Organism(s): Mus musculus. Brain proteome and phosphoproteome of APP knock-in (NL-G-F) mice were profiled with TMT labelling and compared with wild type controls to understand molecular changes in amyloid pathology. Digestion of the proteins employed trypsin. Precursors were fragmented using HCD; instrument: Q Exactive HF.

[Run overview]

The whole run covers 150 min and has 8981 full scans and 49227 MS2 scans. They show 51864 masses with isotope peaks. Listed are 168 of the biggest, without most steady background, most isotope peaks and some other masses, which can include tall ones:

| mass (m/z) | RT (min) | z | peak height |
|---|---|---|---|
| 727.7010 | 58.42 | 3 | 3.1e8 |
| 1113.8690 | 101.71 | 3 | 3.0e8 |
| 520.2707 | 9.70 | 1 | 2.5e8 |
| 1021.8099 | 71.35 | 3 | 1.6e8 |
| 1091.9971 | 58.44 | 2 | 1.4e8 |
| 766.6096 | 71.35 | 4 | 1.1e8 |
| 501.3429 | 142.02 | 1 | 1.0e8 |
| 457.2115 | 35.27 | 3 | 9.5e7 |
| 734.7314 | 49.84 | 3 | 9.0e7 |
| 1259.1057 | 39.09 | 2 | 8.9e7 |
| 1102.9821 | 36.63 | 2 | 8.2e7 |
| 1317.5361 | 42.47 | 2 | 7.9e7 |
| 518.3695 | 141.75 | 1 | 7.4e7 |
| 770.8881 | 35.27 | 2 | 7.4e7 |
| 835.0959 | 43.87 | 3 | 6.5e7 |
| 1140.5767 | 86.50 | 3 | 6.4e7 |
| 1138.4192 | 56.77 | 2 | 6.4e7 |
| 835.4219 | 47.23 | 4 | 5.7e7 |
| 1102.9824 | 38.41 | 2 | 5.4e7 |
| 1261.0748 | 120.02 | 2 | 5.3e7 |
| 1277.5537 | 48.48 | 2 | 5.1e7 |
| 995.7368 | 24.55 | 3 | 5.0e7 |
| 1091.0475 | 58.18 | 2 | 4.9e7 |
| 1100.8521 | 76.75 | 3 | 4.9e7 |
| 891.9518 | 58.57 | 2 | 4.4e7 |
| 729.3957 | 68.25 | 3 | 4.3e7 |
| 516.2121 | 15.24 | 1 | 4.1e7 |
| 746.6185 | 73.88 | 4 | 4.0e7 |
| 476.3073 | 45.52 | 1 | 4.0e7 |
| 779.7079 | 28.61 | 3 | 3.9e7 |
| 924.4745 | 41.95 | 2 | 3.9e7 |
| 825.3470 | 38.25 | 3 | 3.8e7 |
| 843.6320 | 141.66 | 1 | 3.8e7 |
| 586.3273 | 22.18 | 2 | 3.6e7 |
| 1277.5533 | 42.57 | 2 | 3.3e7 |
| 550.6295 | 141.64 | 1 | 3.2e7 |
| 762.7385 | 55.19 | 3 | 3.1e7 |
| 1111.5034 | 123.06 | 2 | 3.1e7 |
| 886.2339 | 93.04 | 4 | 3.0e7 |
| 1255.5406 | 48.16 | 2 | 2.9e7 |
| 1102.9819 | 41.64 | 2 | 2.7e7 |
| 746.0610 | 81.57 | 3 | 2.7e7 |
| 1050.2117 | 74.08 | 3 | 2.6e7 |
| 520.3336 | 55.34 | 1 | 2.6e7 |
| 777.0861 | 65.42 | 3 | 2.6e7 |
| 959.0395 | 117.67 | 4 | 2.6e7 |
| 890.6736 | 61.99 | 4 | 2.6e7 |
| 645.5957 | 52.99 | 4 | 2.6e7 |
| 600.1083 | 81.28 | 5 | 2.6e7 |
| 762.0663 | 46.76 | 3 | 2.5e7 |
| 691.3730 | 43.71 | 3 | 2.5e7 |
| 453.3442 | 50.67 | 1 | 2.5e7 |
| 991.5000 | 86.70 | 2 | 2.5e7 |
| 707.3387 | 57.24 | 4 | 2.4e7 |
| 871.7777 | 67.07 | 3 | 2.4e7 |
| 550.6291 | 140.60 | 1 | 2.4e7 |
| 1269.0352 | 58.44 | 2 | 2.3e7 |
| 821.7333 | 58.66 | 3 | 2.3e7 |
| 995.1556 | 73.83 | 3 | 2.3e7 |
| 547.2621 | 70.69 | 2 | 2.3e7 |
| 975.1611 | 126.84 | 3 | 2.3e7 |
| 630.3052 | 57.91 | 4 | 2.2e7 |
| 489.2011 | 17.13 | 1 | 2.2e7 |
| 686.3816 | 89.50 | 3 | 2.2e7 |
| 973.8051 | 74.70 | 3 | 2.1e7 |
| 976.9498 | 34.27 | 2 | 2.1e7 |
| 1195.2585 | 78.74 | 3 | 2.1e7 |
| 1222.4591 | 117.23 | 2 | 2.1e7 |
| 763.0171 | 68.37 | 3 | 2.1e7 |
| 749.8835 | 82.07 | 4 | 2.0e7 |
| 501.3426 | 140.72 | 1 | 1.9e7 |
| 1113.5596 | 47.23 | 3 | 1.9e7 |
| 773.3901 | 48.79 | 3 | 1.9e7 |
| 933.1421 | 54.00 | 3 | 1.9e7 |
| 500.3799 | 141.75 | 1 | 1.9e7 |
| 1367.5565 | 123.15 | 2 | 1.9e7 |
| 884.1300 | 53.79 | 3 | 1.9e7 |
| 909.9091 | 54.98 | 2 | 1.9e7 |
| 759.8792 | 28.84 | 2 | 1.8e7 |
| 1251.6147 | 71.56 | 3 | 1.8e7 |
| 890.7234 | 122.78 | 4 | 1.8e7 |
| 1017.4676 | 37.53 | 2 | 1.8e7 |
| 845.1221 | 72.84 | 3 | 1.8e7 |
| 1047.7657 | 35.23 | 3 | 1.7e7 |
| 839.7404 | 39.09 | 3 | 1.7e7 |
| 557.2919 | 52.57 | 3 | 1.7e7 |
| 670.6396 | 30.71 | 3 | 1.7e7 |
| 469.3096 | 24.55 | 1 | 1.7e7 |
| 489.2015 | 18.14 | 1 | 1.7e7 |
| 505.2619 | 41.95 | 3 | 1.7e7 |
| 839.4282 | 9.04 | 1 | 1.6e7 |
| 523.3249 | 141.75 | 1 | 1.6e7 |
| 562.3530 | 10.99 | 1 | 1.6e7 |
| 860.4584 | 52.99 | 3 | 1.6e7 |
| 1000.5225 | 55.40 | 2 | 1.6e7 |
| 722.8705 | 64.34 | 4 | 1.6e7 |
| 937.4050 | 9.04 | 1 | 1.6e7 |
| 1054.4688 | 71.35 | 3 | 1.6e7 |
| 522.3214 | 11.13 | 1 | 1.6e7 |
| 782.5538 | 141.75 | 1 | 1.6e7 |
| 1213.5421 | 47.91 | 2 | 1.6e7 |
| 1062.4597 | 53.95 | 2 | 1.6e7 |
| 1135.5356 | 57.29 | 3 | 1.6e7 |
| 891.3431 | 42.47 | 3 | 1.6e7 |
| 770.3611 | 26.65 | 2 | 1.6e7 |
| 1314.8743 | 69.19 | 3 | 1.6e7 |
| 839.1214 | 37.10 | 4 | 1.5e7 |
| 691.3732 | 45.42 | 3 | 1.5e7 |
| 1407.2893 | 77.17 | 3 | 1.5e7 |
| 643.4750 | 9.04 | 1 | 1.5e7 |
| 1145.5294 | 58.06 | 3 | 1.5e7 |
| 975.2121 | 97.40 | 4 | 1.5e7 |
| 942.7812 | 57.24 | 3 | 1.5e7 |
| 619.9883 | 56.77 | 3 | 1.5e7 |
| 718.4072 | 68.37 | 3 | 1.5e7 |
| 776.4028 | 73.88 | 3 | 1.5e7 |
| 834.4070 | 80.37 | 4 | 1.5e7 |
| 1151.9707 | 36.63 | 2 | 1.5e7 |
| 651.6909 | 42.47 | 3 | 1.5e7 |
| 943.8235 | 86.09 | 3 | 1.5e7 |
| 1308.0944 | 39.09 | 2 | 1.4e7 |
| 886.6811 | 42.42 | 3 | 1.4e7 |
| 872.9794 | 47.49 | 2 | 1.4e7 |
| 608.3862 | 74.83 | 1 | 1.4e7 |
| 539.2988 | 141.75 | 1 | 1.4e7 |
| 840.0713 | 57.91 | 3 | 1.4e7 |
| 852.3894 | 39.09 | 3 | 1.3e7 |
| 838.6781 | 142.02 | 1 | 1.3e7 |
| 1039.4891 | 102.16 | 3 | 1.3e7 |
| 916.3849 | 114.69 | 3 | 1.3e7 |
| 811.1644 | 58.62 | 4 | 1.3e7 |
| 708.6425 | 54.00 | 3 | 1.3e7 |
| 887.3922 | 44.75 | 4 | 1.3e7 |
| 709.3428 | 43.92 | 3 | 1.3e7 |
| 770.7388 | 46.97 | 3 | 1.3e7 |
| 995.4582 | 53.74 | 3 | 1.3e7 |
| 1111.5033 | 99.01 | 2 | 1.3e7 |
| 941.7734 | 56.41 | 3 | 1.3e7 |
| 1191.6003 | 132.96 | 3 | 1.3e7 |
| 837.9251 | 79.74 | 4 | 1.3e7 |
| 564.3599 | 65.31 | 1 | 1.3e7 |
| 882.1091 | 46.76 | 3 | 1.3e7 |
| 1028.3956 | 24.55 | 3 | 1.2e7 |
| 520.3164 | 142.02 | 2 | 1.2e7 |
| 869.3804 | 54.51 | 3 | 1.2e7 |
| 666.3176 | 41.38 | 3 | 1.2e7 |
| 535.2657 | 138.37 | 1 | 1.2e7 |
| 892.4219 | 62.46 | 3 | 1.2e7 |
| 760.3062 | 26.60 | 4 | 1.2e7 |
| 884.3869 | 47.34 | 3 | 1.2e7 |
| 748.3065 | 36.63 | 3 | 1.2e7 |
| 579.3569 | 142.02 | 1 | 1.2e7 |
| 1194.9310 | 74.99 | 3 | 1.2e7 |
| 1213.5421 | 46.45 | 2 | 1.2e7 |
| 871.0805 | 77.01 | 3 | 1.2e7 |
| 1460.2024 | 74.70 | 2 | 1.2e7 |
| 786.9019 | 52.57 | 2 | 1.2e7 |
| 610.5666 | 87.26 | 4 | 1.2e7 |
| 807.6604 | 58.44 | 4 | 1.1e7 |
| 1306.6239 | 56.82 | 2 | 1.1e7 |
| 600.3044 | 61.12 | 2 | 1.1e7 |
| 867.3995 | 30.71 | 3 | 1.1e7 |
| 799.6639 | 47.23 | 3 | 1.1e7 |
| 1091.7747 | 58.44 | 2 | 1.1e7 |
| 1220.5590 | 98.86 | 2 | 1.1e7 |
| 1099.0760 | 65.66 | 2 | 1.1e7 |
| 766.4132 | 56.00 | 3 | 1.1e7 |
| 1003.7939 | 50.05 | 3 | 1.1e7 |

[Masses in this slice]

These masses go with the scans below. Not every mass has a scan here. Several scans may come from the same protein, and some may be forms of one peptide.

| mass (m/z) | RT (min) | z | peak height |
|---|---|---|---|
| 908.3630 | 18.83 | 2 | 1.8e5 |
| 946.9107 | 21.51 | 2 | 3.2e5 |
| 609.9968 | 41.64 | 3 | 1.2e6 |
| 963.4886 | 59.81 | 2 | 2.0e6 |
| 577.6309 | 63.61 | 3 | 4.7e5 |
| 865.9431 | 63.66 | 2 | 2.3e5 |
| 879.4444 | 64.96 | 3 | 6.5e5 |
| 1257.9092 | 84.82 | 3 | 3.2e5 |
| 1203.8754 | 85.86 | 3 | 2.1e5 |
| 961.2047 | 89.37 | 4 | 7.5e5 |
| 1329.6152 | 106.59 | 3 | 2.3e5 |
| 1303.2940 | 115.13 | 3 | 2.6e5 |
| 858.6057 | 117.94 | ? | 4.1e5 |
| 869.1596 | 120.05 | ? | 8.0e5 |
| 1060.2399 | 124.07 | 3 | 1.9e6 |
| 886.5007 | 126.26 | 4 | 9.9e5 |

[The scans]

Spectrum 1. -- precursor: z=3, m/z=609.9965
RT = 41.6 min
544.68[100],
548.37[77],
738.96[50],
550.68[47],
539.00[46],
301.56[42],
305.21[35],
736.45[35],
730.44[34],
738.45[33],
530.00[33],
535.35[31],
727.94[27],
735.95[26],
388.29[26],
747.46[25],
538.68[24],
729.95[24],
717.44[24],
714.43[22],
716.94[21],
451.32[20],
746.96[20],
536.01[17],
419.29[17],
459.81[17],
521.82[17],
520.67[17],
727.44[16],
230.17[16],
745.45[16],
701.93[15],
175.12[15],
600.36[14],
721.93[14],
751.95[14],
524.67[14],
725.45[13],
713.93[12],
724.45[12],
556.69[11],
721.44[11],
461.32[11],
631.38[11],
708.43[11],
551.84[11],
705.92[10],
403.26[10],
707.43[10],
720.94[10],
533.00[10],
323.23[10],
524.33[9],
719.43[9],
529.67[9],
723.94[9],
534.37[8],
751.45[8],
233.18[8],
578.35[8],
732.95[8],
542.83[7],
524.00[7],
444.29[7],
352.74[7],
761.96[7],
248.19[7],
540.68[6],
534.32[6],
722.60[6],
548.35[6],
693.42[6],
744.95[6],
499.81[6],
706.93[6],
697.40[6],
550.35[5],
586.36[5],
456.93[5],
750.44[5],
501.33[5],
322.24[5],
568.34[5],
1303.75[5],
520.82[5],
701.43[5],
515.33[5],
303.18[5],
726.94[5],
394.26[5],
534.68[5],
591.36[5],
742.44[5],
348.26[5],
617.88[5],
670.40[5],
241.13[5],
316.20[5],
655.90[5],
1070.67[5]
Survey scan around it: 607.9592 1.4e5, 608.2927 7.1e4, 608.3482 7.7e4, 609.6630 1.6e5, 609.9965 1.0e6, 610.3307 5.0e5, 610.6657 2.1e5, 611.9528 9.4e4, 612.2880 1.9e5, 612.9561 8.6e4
First choice: [TMTpro]-RTS[Phospho]T[Phospho]LTRPK[TMTpro]
ID confidence: 0.45
Alternatives: [TMTpro]-RT[Phospho]ST[Phospho]LTRPK[TMTpro], 0.25; [TMTpro]-RTS[Phospho]TLT[Phospho]RPK[TMTpro], 0.15; [TMTpro]-RT[Phospho]STLT[Phospho]RPK[TMTpro], 0.05
From: SH3 and PX domain-containing protein 2A (Sh3pxd2a, O89032)
Peak identities for the first candidate:
451.32  y1 +K[TMTpro]
548.37  y2 +P
352.74  y3++ +R
403.26  y4++ +T
459.81  y5++ +L
461.32  b1 +[TMTpro]-R
394.26  y4-H2O++
501.33  y6-H3PO4++
631.38  b3-H3PO4
316.20  b3-H3PO4++
534.37  a2
305.21  tag ion

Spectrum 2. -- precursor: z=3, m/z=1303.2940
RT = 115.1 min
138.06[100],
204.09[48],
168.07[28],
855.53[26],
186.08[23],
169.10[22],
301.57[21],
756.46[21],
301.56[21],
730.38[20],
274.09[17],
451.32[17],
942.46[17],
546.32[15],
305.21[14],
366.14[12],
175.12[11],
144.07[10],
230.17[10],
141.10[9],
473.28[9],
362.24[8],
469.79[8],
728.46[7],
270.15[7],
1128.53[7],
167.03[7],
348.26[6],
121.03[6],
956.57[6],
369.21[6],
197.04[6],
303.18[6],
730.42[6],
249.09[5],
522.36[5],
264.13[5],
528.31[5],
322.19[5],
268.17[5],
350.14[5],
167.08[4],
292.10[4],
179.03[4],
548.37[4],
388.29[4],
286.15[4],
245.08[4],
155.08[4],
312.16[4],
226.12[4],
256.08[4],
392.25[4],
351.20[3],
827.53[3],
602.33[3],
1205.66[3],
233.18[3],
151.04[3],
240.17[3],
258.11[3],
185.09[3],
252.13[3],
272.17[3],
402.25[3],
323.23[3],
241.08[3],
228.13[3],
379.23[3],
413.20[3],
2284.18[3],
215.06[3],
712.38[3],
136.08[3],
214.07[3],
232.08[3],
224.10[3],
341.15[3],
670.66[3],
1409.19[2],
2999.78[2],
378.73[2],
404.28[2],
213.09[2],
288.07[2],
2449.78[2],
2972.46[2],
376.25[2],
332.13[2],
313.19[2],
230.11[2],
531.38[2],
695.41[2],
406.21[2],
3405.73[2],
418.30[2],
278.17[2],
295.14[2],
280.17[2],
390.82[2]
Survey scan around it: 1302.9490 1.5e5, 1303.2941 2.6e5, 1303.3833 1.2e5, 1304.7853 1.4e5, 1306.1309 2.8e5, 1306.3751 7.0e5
First choice: [TMTpro]-GPSPLVTM[Oxidation]T[Phospho]PAVPAVTPVDEESSDGEPDQEAVQR with an M+2 precursor
ID confidence: 0.25
Alternatives: [TMTpro]-GPSPLVTM[Oxidation]TPAVPAVT[Phospho]PVDEESSDGEPDQEAVQR with an M+2 precursor, 0.25; [TMTpro]-GPSPLVTM[Oxidation]TPAVPAVTPVDEESS[Phospho]DGEPDQEAVQR with an M+2 precursor, 0.20; [TMTpro]-GPSPLVTM[Oxidation]TPAVPAVTPVDEES[Phospho]SDGEPDQEAVQR with an M+2 precursor, 0.15
From: Serine/threonine-protein kinase SIK3 (Sik3, Q6P4S6)
Peak identities for the first candidate:
175.12  y1 +R
303.18  y2 +Q
402.25  y3 +V
473.28  y4 +A
602.33  y5 +E
730.38  y6 +Q
942.46  y8 +PD
1128.53  y10 +GE
362.24  b1 +[TMTpro]-G
546.32  b3 +PS
756.46  b5 +PL
855.53  b6 +V
956.57  b7 +T
286.15  y2-NH3
712.38  y6-H2O
528.31  b3-H2O
728.46  a5
827.53  a6
268.17  internal-PAV
312.16  internal-PVD
341.15  internal-PDQ
369.21  internal-PAVT
413.20  internal-TPVD
305.21  tag ion

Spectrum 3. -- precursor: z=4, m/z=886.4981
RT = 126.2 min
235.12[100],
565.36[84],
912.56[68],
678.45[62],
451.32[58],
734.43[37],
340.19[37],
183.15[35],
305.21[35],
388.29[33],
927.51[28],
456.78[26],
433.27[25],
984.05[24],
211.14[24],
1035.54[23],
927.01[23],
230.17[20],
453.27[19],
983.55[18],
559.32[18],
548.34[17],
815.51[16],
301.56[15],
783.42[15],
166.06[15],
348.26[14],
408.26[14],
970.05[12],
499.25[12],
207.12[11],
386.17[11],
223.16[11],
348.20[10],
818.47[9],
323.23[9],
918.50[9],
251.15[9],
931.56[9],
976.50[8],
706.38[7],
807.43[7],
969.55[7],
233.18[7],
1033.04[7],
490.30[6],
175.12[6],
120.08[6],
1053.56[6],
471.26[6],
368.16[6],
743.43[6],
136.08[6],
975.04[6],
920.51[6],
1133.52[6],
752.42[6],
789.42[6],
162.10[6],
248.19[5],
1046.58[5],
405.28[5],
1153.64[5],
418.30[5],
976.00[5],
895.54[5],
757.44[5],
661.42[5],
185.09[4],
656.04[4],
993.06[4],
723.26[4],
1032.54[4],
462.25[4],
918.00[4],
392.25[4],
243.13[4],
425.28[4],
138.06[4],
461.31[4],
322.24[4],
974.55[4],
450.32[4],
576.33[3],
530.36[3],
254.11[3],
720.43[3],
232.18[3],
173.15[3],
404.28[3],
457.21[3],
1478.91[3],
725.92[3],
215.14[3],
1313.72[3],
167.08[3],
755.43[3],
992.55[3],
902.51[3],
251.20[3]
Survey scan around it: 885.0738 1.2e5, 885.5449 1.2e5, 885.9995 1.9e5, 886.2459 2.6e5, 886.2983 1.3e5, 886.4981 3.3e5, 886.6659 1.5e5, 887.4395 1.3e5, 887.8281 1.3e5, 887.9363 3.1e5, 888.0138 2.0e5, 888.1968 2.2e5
First choice: [TMTpro]-QGS[Phospho]FTIDK[TMTpro]PSSNIPIELIPHINK[TMTpro] with an M+2 precursor
ID confidence: 0.95
Alternatives: none
From: Centrosomal protein of 170 kDa (Cep170, Q6A065)
Peak identities:
451.32  y1 +K[TMTpro]
565.36  y2 +N
678.45  y3 +I
815.51  y4 +H
408.26  y4++
912.56  y5 +P
456.78  y5++
433.27  b1 +[TMTpro]-Q
490.30  b2 +G
1133.52  b7
783.42  b8++ +K[TMTpro]
976.00  b12++
1032.54  b13++ +I
548.34  y2-NH3
661.42  y3-NH3
895.54  y5-NH3
559.32  b3-H3PO4
706.38  b4-H3PO4
807.43  b5-H3PO4
920.51  b6-H3PO4
1035.54  b7-H3PO4
734.43  b8-H3PO4++
927.01  b12-H3PO4++
983.55  b13-H3PO4++
405.28  a1
167.08  internal-PS-H2O
183.15  internal-IP-CO
185.09  internal-PS
207.12  internal-PH-CO
211.14  internal-IP
215.14  internal-TI
223.16  internal-HI-CO
235.12  internal-PH
243.13  internal-IE
251.15  internal-HI
340.19  internal-PIE
348.20  internal-IPH
386.17  internal-PSSN
453.27  internal-IPIE
462.25  internal-PHIN
499.25  internal-PSSNI
530.36  internal-K[TMTpro]P
120.08  imm F
305.21  tag ion
927.51  b12-H3PO4++ 13C
976.50  b12++ 13C
984.05  b13-H3PO4++ 13C
1033.04  b13++ 13C

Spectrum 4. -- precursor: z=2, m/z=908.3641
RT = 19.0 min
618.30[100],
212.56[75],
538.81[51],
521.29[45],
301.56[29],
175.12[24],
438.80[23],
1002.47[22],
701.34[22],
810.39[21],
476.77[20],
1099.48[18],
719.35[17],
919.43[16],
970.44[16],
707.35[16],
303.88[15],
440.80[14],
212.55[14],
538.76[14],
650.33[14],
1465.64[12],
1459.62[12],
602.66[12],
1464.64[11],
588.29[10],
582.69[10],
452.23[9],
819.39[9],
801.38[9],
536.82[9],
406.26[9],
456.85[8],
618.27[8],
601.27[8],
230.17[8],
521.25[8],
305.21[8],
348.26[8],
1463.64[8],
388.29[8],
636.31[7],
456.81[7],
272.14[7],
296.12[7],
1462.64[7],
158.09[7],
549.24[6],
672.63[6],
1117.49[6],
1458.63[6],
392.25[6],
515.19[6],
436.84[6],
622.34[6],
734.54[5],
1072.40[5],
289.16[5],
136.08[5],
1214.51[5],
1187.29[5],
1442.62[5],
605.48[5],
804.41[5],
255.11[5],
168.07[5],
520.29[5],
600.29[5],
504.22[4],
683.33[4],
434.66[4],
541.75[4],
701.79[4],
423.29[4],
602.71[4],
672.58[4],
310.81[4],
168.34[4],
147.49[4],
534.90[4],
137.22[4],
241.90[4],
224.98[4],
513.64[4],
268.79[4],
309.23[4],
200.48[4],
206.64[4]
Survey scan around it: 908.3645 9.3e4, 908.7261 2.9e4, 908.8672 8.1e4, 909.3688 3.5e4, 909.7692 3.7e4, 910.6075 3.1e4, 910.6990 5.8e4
First choice: [TMTpro]-TDEGPDT[Phospho]PS[Phospho]YNR
ID confidence: 0.99
Alternatives: none
From: Centrosomal protein of 170 kDa (Cep170, Q6A065)
Peak identities:
175.12  y1 +R
289.16  y2 +N
452.23  y3 +Y
406.26  b1 +[TMTpro]-T
521.29  b2 +D
650.33  b3 +E
707.35  b4 +G
804.41  b5 +P
919.43  b6 +D
158.09  y1-NH3
272.14  y2-NH3
521.25  y4-H3PO4
618.30  y5-H3PO4
1002.47  b7-H3PO4
622.34  a3
136.08  imm Y
305.21  tag ion

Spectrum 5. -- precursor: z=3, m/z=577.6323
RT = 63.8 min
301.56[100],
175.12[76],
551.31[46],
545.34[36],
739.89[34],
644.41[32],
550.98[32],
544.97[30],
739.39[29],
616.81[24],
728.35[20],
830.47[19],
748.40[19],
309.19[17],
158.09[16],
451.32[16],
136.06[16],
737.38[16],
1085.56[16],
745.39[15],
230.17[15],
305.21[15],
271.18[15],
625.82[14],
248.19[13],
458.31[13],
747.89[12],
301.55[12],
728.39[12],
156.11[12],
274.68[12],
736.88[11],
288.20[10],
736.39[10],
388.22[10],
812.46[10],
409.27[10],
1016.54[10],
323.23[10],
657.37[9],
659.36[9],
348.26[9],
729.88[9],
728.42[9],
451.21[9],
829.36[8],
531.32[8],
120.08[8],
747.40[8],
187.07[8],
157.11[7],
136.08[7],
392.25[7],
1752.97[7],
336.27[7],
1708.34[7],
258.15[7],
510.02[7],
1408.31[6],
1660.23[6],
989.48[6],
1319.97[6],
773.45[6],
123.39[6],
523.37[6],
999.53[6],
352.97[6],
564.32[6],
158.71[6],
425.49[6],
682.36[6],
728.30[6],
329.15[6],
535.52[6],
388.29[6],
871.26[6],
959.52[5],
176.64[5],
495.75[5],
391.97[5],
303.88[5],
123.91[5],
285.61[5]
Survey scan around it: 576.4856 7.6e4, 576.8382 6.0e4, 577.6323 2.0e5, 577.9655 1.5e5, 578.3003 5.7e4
First choice: [TMTpro]-SRS[Phospho]GEGEVSGLLR
ID confidence: 0.99
Alternatives: none
From: Transcription intermediary factor 1-beta (Trim28, Q62318)
Peak identities:
175.12  y1 +R
288.20  y2 +L
458.31  y4 +GL
545.34  y5 +S
644.41  y6 +V
773.45  y7 +E
830.47  y8 +G
959.52  y9 +E
1016.54  y10 +G
392.25  b1 +[TMTpro]-S
274.68  b2++ +R
451.21  b5++ +S[Phospho]GE
157.11  y1-H2O
158.09  y1-NH3
271.18  y2-NH3
812.46  y8-H2O
1085.56  y11-H3PO4
531.32  b2-NH3
309.19  b3-H3PO4++
616.81  b10-H3PO4++
544.97  precursor-H3PO4+++
258.15  internal-SGL
305.21  tag ion

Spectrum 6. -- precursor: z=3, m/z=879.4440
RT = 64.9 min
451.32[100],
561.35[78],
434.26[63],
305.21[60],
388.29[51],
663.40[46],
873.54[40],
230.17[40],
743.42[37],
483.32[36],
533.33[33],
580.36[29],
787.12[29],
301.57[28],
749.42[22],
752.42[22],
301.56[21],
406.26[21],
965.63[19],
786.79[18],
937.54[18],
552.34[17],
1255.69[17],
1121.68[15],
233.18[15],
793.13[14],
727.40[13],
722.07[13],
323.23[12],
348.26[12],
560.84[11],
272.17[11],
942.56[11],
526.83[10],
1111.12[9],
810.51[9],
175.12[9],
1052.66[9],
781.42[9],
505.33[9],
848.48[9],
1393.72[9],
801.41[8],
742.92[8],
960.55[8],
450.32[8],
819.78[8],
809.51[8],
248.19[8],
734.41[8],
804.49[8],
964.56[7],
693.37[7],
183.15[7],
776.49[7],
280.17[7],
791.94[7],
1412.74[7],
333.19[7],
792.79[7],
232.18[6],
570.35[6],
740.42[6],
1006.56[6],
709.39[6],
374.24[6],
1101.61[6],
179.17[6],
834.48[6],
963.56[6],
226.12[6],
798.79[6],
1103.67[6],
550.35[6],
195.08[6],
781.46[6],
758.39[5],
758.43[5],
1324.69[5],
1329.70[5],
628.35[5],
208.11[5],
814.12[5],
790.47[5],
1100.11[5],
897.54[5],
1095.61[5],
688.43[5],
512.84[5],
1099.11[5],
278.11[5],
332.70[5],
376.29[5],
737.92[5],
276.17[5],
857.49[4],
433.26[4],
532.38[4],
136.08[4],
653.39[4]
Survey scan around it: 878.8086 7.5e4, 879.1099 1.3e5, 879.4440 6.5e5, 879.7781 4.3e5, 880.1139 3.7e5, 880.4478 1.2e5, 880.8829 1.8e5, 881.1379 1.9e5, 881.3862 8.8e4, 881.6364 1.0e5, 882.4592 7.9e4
First choice: [TMTpro]-EVK[TMTpro]SS[Phospho]PSES[Phospho]PLM[Oxidation]EK[TMTpro]
ID confidence: 0.85
Alternatives: [TMTpro]-EVK[TMTpro]SS[Phospho]PS[Phospho]ESPLM[Oxidation]EK[TMTpro], 0.10
From: Sodium-dependent phosphate transporter 1 (Slc20a1, Q61609)
Peak identities for the first candidate:
451.32  y1 +K[TMTpro]
580.36  y2 +E
727.40  y3 +M[Oxidation]
937.54  y5 +PL
434.26  b1 +[TMTpro]-E
533.33  b2 +V
965.63  b3 +K[TMTpro]
483.32  b3++
1052.66  b4 +S
526.83  b4++
663.40  y3-CH4SO
709.39  y3-H2O
776.49  y4-CH4SO
873.54  y5-CH4SO
1006.56  y6-H3PO4
1121.68  b5-H3PO4
561.35  b5-H3PO4++
653.39  b7-H3PO4++
693.37  b7-H2O++
758.39  b8-NH3++
801.41  b9-H3PO4++
406.26  a1
505.33  a2
305.21  tag ion

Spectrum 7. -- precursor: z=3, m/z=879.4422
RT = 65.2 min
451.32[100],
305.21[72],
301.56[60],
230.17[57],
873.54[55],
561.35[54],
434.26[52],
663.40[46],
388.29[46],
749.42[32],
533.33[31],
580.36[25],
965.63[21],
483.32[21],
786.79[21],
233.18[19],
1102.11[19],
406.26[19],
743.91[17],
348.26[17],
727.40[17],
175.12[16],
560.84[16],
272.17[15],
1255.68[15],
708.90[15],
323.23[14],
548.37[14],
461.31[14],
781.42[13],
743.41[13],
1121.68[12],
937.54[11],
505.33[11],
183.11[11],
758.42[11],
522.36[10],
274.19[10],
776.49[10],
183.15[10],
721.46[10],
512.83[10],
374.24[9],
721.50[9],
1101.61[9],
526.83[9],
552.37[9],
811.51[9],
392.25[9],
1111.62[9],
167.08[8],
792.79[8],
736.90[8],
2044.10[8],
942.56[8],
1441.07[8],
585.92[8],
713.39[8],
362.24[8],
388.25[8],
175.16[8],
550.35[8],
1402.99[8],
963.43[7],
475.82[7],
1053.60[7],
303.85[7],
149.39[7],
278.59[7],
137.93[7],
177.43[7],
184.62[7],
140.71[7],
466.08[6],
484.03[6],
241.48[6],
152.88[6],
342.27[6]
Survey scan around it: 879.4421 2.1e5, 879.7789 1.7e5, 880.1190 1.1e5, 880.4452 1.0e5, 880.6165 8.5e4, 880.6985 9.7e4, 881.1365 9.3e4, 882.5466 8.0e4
The same precursor as scan 6 and at about the same time. The peaks in common include that scan's b2, b3, b3++, b4++, y1, y2, y3 and y5.
First choice: [TMTpro]-EVK[TMTpro]SS[Phospho]PSES[Phospho]PLM[Oxidation]EK[TMTpro]
ID confidence: 0.80
Alternatives: [TMTpro]-EVK[TMTpro]SS[Phospho]PS[Phospho]ESPLM[Oxidation]EK[TMTpro], 0.15
From: Sodium-dependent phosphate transporter 1 (Slc20a1, Q61609)
Peak identities for the first candidate:
451.32  y1 +K[TMTpro]
580.36  y2 +E
727.40  y3 +M[Oxidation]
937.54  y5 +PL
434.26  b1 +[TMTpro]-E
533.33  b2 +V
965.63  b3 +K[TMTpro]
483.32  b3++
526.83  b4++ +S
663.40  y3-CH4SO
776.49  y4-CH4SO
873.54  y5-CH4SO
1121.68  b5-H3PO4
561.35  b5-H3PO4++
406.26  a1
505.33  a2
305.21  tag ion

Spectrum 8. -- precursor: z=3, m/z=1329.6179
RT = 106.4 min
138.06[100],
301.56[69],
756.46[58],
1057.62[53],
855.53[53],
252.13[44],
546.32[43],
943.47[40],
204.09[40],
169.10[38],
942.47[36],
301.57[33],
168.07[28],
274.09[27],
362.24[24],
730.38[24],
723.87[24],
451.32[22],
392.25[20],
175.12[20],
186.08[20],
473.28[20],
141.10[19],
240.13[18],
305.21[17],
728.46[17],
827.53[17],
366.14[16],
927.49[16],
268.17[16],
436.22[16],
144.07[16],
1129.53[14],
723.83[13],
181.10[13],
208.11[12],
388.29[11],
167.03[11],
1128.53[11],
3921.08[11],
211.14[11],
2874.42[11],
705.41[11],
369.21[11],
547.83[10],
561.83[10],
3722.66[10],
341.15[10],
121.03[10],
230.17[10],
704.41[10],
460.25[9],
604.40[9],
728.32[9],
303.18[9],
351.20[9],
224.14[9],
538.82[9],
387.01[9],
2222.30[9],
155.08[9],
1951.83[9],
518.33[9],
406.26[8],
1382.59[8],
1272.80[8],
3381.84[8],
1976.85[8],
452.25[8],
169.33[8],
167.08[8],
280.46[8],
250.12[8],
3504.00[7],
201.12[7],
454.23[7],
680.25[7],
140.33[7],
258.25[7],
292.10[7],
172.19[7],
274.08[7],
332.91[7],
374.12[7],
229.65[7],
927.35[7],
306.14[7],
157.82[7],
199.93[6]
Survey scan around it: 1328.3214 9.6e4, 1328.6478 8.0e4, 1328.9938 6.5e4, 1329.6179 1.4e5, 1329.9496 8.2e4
First choice: [TMTpro]-GPSPLVTM[Oxidation]T[Phospho]PAVPAVT[Phospho]PVDEESSDGEPDQEAVQR with an M+1 precursor
ID confidence: 0.30
Alternatives: [TMTpro]-GPSPLVT[Phospho]M[Oxidation]T[Phospho]PAVPAVTPVDEESSDGEPDQEAVQR with an M+1 precursor, 0.20; [TMTpro]-GPSPLVTM[Oxidation]T[Phospho]PAVPAVTPVDEESS[Phospho]DGEPDQEAVQR with an M+1 precursor, 0.10; [TMTpro]-GPSPLVTM[Oxidation]T[Phospho]PAVPAVTPVDEES[Phospho]SDGEPDQEAVQR with an M+1 precursor, 0.10
From: Serine/threonine-protein kinase SIK3 (Sik3, Q6P4S6), if the peptide is right
Peak identities for the first candidate:
175.12  y1 +R
303.18  y2 +Q
473.28  y4 +AV
730.38  y6 +QE
942.47  y8 +PD
1128.53  y10 +GE
362.24  b1 +[TMTpro]-G
546.32  b3 +PS
756.46  b5 +PL
855.53  b6 +V
518.33  a3
728.46  a5
827.53  a6
268.17  internal-PAV
341.15  internal-PDQ
374.12  internal-DEE
305.21  tag ion
943.47  y8 13C
1129.53  y10 13C

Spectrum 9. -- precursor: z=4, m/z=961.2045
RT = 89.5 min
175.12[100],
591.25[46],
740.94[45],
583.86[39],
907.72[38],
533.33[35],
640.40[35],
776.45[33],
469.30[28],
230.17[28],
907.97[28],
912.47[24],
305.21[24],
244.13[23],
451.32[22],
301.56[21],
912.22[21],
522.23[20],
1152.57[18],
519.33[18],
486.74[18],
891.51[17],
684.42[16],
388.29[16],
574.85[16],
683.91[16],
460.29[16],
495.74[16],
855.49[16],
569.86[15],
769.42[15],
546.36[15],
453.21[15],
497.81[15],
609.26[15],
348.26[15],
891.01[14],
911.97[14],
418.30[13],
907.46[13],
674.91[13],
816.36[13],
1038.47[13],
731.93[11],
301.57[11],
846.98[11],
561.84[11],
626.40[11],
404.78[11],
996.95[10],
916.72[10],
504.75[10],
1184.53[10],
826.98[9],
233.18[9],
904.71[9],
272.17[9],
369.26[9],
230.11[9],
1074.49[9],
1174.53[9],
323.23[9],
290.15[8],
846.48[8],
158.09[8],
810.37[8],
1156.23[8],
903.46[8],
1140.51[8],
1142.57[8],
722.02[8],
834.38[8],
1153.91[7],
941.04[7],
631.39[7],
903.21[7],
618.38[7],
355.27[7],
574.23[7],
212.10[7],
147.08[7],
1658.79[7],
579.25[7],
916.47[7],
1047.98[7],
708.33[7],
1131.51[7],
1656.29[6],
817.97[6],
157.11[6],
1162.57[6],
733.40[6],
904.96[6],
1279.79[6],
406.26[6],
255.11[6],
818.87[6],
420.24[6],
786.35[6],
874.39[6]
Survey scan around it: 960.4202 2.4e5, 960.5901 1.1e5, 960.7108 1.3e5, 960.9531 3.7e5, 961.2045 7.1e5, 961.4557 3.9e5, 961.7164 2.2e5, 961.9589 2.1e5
First choice: [TMTpro]-K[TMTpro]AEGATLSNATGAVESTS[Phospho]QAGDRGSVSS[Phospho]YDR with an M+1 precursor
ID confidence: 0.35
Alternatives: [TMTpro]-K[TMTpro]AEGATLSNATGAVES[Phospho]TSQAGDRGSVSS[Phospho]YDR with an M+1 precursor, 0.30; [TMTpro]-K[TMTpro]AEGATLSNATGAVEST[Phospho]SQAGDRGSVSS[Phospho]YDR with an M+1 precursor, 0.15; [TMTpro]-K[TMTpro]AEGATLSNATGAVESTSQAGDRGS[Phospho]VSS[Phospho]YDR with an M+1 precursor, 0.15
From: Protein kinase C and casein kinase substrate in neurons protein 1 (Pacsin1, Q61644)
Peak identities for the first candidate:
175.12  y1 +R
290.15  y2 +D
453.21  y3 +Y
369.26  b1++ +[TMTpro]-K[TMTpro]
404.78  b2++ +A
469.30  b3++ +E
497.81  b4++ +G
533.33  b5++ +A
583.86  b6++ +T
1279.79  b7 +L
640.40  b7++
683.91  b8++ +S
740.94  b9++ +N
776.45  b10++ +A
826.98  b11++ +T
855.49  b12++ +G
891.01  b13++ +A
157.11  y1-H2O
158.09  y1-NH3
522.23  y4-H3PO4
609.26  y5-H3PO4
708.33  y6-H3PO4
504.75  y9-H3PO4++
574.85  b6-H2O++
631.39  b7-H2O++
674.91  b8-H2O++
731.93  b9-H2O++
817.97  b11-H2O++
846.48  b12-H2O++
846.98  b12-NH3++
212.10  internal-GAT-H2O
230.11  internal-GAT
244.13  internal-GSV
305.21  tag ion
684.42  b8++ 13C
891.51  b13++ 13C

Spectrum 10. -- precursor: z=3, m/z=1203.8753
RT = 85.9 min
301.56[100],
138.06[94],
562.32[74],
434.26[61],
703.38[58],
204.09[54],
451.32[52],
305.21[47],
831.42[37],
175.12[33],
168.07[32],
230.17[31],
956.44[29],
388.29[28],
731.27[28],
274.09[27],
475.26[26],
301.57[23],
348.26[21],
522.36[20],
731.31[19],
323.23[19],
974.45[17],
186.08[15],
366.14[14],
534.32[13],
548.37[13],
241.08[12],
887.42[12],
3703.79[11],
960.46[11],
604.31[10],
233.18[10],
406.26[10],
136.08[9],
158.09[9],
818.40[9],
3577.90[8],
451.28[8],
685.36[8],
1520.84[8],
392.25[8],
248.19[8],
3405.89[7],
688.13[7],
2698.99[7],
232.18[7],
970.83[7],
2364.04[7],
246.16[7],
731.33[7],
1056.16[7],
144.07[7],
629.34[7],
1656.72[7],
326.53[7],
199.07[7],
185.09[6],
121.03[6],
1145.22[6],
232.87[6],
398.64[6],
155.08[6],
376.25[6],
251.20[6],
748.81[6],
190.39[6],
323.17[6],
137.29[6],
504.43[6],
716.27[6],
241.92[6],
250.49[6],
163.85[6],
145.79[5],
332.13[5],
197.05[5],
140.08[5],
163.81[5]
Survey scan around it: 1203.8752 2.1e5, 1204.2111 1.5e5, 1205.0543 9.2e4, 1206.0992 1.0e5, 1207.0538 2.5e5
First choice: [TMTpro]-EQPGDEYS[Phospho]EEEESVLK[TMTpro]SS[Phospho]DVEQTAR
ID confidence: 0.30
Alternatives: [TMTpro]-EQPGDEY[Phospho]SEEEESVLK[TMTpro]SS[Phospho]DVEQTAR, 0.30; [TMTpro]-EQPGDEYSEEEES[Phospho]VLK[TMTpro]SS[Phospho]DVEQTAR, 0.20
From: Serine/threonine-protein kinase Nek1 (Nek1, P51954), if the peptide is right
Peak identities for the first candidate:
175.12  y1 +R
246.16  y2 +A
475.26  y4 +QT
604.31  y5 +E
703.38  y6 +V
818.40  y7 +D
434.26  b1 +[TMTpro]-E
562.32  b2 +Q
831.42  b5 +PGD
960.46  b6 +E
158.09  y1-NH3
685.36  y6-H2O
887.42  y8-H3PO4
974.45  y9-H3PO4
406.26  a1
534.32  a2
136.08  imm Y
305.21  tag ion

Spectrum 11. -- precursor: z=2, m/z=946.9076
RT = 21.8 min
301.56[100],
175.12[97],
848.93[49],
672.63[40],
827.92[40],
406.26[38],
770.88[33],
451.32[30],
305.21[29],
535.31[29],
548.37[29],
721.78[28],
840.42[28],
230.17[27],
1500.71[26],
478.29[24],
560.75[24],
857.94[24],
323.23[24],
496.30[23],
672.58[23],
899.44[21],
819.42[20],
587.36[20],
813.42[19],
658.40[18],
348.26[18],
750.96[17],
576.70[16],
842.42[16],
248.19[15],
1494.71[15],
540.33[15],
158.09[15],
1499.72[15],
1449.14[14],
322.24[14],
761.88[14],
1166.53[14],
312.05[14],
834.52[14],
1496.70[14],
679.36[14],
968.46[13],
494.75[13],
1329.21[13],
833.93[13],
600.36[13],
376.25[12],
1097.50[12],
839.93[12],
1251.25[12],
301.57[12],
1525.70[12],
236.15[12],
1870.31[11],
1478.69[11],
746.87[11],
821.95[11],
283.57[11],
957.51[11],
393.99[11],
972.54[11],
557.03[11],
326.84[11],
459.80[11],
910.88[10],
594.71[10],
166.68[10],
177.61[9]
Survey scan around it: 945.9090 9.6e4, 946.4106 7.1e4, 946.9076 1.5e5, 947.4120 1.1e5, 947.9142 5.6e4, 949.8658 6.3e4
First choice: [TMTpro]-TESGYGS[Phospho]ESS[Phospho]LRR
ID confidence: 0.55
Alternatives: [TMTpro]-TESGYGS[Phospho]ES[Phospho]SLRR, 0.30; [TMTpro]-TESGYGSES[Phospho]S[Phospho]LRR, 0.10
From: Ceramide transfer protein (Cert1, Q9EQG9)
Peak identities for the first candidate:
175.12  y1 +R
406.26  b1 +[TMTpro]-T
535.31  b2 +E
679.36  b4 +SG
842.42  b5 +Y
899.44  b6 +G
158.09  y1-NH3
600.36  y5-H3PO4
968.46  b7-H3PO4
1097.50  b8-H3PO4
305.21  tag ion

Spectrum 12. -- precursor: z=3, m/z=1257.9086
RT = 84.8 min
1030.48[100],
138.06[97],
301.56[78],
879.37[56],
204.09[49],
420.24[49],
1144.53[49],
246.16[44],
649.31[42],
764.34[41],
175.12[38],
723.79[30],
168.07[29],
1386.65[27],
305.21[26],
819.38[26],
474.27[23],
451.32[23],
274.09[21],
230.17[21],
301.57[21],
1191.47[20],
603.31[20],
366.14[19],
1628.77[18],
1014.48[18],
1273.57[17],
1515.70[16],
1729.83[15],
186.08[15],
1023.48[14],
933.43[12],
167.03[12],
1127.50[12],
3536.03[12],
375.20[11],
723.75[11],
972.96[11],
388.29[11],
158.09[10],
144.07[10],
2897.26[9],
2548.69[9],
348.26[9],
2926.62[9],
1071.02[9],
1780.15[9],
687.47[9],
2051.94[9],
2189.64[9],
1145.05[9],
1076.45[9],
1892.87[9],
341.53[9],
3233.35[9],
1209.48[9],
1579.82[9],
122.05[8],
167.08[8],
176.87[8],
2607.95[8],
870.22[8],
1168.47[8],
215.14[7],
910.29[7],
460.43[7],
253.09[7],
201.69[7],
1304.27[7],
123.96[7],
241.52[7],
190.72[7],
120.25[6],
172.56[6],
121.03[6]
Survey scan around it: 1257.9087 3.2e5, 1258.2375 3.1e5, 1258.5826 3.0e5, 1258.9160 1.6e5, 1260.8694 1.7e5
First choice: [TMTpro]-DNDDDQSDK[TMTpro]GT[Phospho]YTIELENPNSEEVEAR
ID confidence: 0.55
Alternatives: [TMTpro]-DNDDDQS[Phospho]DK[TMTpro]GTYTIELENPNSEEVEAR, 0.40
From: Centrosomal protein of 170 kDa (Cep170, Q6A065)
Peak identities for the first candidate:
175.12  y1 +R
246.16  y2 +A
375.20  y3 +E
474.27  y4 +V
603.31  y5 +E
819.38  y7 +SE
933.43  y8 +N
1030.48  y9 +P
1144.53  y10 +N
1273.57  y11 +E
1386.65  y12 +L
1515.70  y13 +E
1628.77  y14 +I
1729.83  y15 +T
1892.87  y16 +Y
420.24  b1 +[TMTpro]-D
649.31  b3 +ND
764.34  b4 +D
879.37  b5 +D
1209.48  b8 +QSD
158.09  y1-NH3
1127.50  y10-NH3
1076.45  b7-H2O
1191.47  b8-H2O
972.96  b12-H3PO4++
1023.48  b13-H3PO4++
215.14  internal-TI
305.21  tag ion

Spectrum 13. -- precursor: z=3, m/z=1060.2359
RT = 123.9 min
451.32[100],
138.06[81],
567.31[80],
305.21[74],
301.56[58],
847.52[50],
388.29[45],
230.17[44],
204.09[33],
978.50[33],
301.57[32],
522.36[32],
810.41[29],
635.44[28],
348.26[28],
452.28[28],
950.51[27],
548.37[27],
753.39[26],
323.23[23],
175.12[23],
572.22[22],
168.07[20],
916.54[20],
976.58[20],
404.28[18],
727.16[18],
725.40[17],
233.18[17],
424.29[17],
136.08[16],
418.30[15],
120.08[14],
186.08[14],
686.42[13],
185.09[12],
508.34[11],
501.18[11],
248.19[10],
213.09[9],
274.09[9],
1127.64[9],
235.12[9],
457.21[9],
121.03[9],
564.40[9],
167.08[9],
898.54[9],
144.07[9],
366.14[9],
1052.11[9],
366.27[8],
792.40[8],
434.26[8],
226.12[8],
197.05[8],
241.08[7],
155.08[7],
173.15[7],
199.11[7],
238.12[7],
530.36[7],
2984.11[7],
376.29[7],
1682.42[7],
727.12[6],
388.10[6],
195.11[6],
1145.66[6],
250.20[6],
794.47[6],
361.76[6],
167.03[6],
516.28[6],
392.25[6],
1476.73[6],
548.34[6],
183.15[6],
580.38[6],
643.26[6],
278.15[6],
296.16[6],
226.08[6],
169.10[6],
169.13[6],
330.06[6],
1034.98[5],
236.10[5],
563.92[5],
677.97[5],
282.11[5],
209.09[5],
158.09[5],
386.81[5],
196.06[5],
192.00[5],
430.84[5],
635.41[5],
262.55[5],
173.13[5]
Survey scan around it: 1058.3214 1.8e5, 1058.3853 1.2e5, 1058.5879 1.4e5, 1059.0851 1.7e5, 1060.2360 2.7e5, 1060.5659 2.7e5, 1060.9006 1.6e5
First choice: [TMTpro]-FDWGPAPPTTFK[TMTpro]PNS[Phospho]PDLAK[TMTpro]
ID confidence: 0.85
Alternatives: [TMTpro]-FDWGPAPPT[Phospho]TFK[TMTpro]PNSPDLAK[TMTpro], 0.05; [TMTpro]-FDWGPAPPTT[Phospho]FK[TMTpro]PNSPDLAK[TMTpro], 0.05
From: Protocadherin 9 (Pcdh9, F8VPK8)
Peak identities for the first candidate:
451.32  y1 +K[TMTpro]
522.36  y2 +A
635.44  y3 +L
847.52  y5 +PD
452.28  b1 +[TMTpro]-F
567.31  b2 +D
753.39  b3 +W
810.41  b4 +G
978.50  b6 +PA
916.54  y6-H3PO4
1127.64  y8-H3PO4
1052.11  y14-H3PO4++
792.40  b4-H2O
424.29  a1
725.40  a3
950.51  a6
226.12  internal-GPA
278.15  internal-PPT-H2O
296.16  internal-PPT
976.58  internal-PPTTFK[TMTpro]
120.08  imm F
305.21  tag ion

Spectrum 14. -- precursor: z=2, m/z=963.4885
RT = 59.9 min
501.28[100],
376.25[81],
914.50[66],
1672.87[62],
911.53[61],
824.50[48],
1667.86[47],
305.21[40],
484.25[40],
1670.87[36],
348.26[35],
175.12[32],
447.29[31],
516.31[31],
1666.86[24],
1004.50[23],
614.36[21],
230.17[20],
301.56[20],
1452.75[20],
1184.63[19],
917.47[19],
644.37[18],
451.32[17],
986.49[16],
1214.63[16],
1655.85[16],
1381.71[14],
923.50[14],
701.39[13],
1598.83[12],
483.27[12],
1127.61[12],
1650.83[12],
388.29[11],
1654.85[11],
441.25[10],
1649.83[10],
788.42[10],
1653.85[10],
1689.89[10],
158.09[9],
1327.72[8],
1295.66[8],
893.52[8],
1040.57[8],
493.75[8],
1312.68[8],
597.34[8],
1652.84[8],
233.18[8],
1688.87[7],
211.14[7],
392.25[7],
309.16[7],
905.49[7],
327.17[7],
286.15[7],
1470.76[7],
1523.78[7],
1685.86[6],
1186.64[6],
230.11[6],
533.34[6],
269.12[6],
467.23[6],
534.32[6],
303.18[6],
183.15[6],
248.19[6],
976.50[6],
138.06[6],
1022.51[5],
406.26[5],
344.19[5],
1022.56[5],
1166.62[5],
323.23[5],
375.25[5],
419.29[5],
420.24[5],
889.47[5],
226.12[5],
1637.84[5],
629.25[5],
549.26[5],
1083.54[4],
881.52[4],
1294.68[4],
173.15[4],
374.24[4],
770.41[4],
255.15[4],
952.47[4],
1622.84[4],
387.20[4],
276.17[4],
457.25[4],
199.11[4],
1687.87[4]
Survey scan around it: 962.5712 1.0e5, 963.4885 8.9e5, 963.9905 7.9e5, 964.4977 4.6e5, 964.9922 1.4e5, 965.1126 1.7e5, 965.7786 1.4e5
First choice: [TMTpro]-AAS[Phospho]QGSESPLLPTQR
ID confidence: 0.99
Alternatives: none
From: SH3 and PX domain-containing protein 2A (Sh3pxd2a, O89032)
Peak identities:
175.12  y1 +R
303.18  y2 +Q
501.28  y4 +PT
614.36  y5 +L
824.50  y7 +PL
911.53  y8 +S
1040.57  y9 +E
1127.61  y10 +S
1184.63  y11 +G
1312.68  y12 +Q
376.25  b1 +[TMTpro]-A
447.29  b2 +A
158.09  y1-NH3
286.15  y2-NH3
387.20  y3-NH3
483.27  y4-H2O
484.25  y4-NH3
597.34  y5-NH3
893.52  y8-H2O
1022.56  y9-H2O
1166.62  y11-H2O
1294.68  y12-H2O
1295.66  y12-NH3
1381.71  y13-H3PO4
1452.75  y14-H3PO4
516.31  b3-H3PO4
644.37  b4-H3PO4
701.39  b5-H3PO4
788.42  b6-H3PO4
917.47  b7-H3PO4
1004.50  b8-H3PO4
1214.63  b10-H3PO4
1327.72  b11-H3PO4
348.26  a1
419.29  a2
914.50  precursor-H3PO4++
183.15  internal-PL-CO
199.11  internal-PT
211.14  internal-PL
230.11  internal-TQ
309.16  internal-PTQ-H2O
327.17  internal-PTQ
305.21  tag ion

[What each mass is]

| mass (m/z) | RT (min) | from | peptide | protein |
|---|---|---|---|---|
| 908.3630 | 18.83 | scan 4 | [TMTpro]-TDEGPDT[Phospho]PS[Phospho]YNR | Cep170 |
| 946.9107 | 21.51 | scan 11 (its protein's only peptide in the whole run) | [TMTpro]-TESGYGS[Phospho]ESS[Phospho]LRR (site uncertain) | Cert1 (rests on one peptide) |
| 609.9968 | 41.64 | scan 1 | [TMTpro]-RTS[Phospho]T[Phospho]LTRPK[TMTpro] (site uncertain) | Sh3pxd2a |
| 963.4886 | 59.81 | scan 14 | [TMTpro]-AAS[Phospho]QGSESPLLPTQR | Sh3pxd2a |
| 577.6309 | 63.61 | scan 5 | [TMTpro]-SRS[Phospho]GEGEVSGLLR | Trim28 |
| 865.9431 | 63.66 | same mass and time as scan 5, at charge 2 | [TMTpro]-SRS[Phospho]GEGEVSGLLR | Trim28 |
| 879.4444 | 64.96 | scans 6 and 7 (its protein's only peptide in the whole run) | [TMTpro]-EVK[TMTpro]SS[Phospho]PSES[Phospho]PLM[Oxidation]EK[TMTpro] (site uncertain) | Slc20a1 (rests on one peptide) |
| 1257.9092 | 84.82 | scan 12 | [TMTpro]-DNDDDQSDK[TMTpro]GT[Phospho]YTIELENPNSEEVEAR (site uncertain) | Cep170 |
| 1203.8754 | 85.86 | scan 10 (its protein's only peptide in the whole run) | [TMTpro]-EQPGDEYS[Phospho]EEEESVLK[TMTpro]SS[Phospho]DVEQTAR (only a guess) | Nek1, if the peptide is right (rests on one peptide) |
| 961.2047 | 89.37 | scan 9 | [TMTpro]-K[TMTpro]AEGATLSNATGAVESTS[Phospho]QAGDRGSVSS[Phospho]YDR with an M+1 precursor (site uncertain) | Pacsin1 |
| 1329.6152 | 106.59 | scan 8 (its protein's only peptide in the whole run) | [TMTpro]-GPSPLVTM[Oxidation]T[Phospho]PAVPAVT[Phospho]PVDEESSDGEPDQEAVQR with an M+1 precursor (only a guess) | Sik3, if the peptide is right (rests on one peptide) |
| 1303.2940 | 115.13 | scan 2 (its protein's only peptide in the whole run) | [TMTpro]-GPSPLVTM[Oxidation]T[Phospho]PAVPAVTPVDEESSDGEPDQEAVQR with an M+2 precursor (site uncertain) | Sik3 (rests on one peptide) |
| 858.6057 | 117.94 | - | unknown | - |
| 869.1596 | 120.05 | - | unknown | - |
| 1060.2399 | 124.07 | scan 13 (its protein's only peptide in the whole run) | [TMTpro]-FDWGPAPPTTFK[TMTpro]PNS[Phospho]PDLAK[TMTpro] (site uncertain) | Pcdh9 (rests on one peptide) |
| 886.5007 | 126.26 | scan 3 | [TMTpro]-QGS[Phospho]FTIDK[TMTpro]PSSNIPIELIPHINK[TMTpro] with an M+2 precursor | Cep170 |

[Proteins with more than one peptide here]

- Scans 1 and 14: 2 peptides of SH3 and PX domain-containing protein 2A (Sh3pxd2a, O89032). These scans cover residues 512-520 and 1027-1041 of its 1124 residues.
- Scans 3, 4 and 12: 3 peptides of Centrosomal protein of 170 kDa (Cep170, Q6A065). These scans cover residues 488-514, 827-849 and 906-917 of its 1588 residues.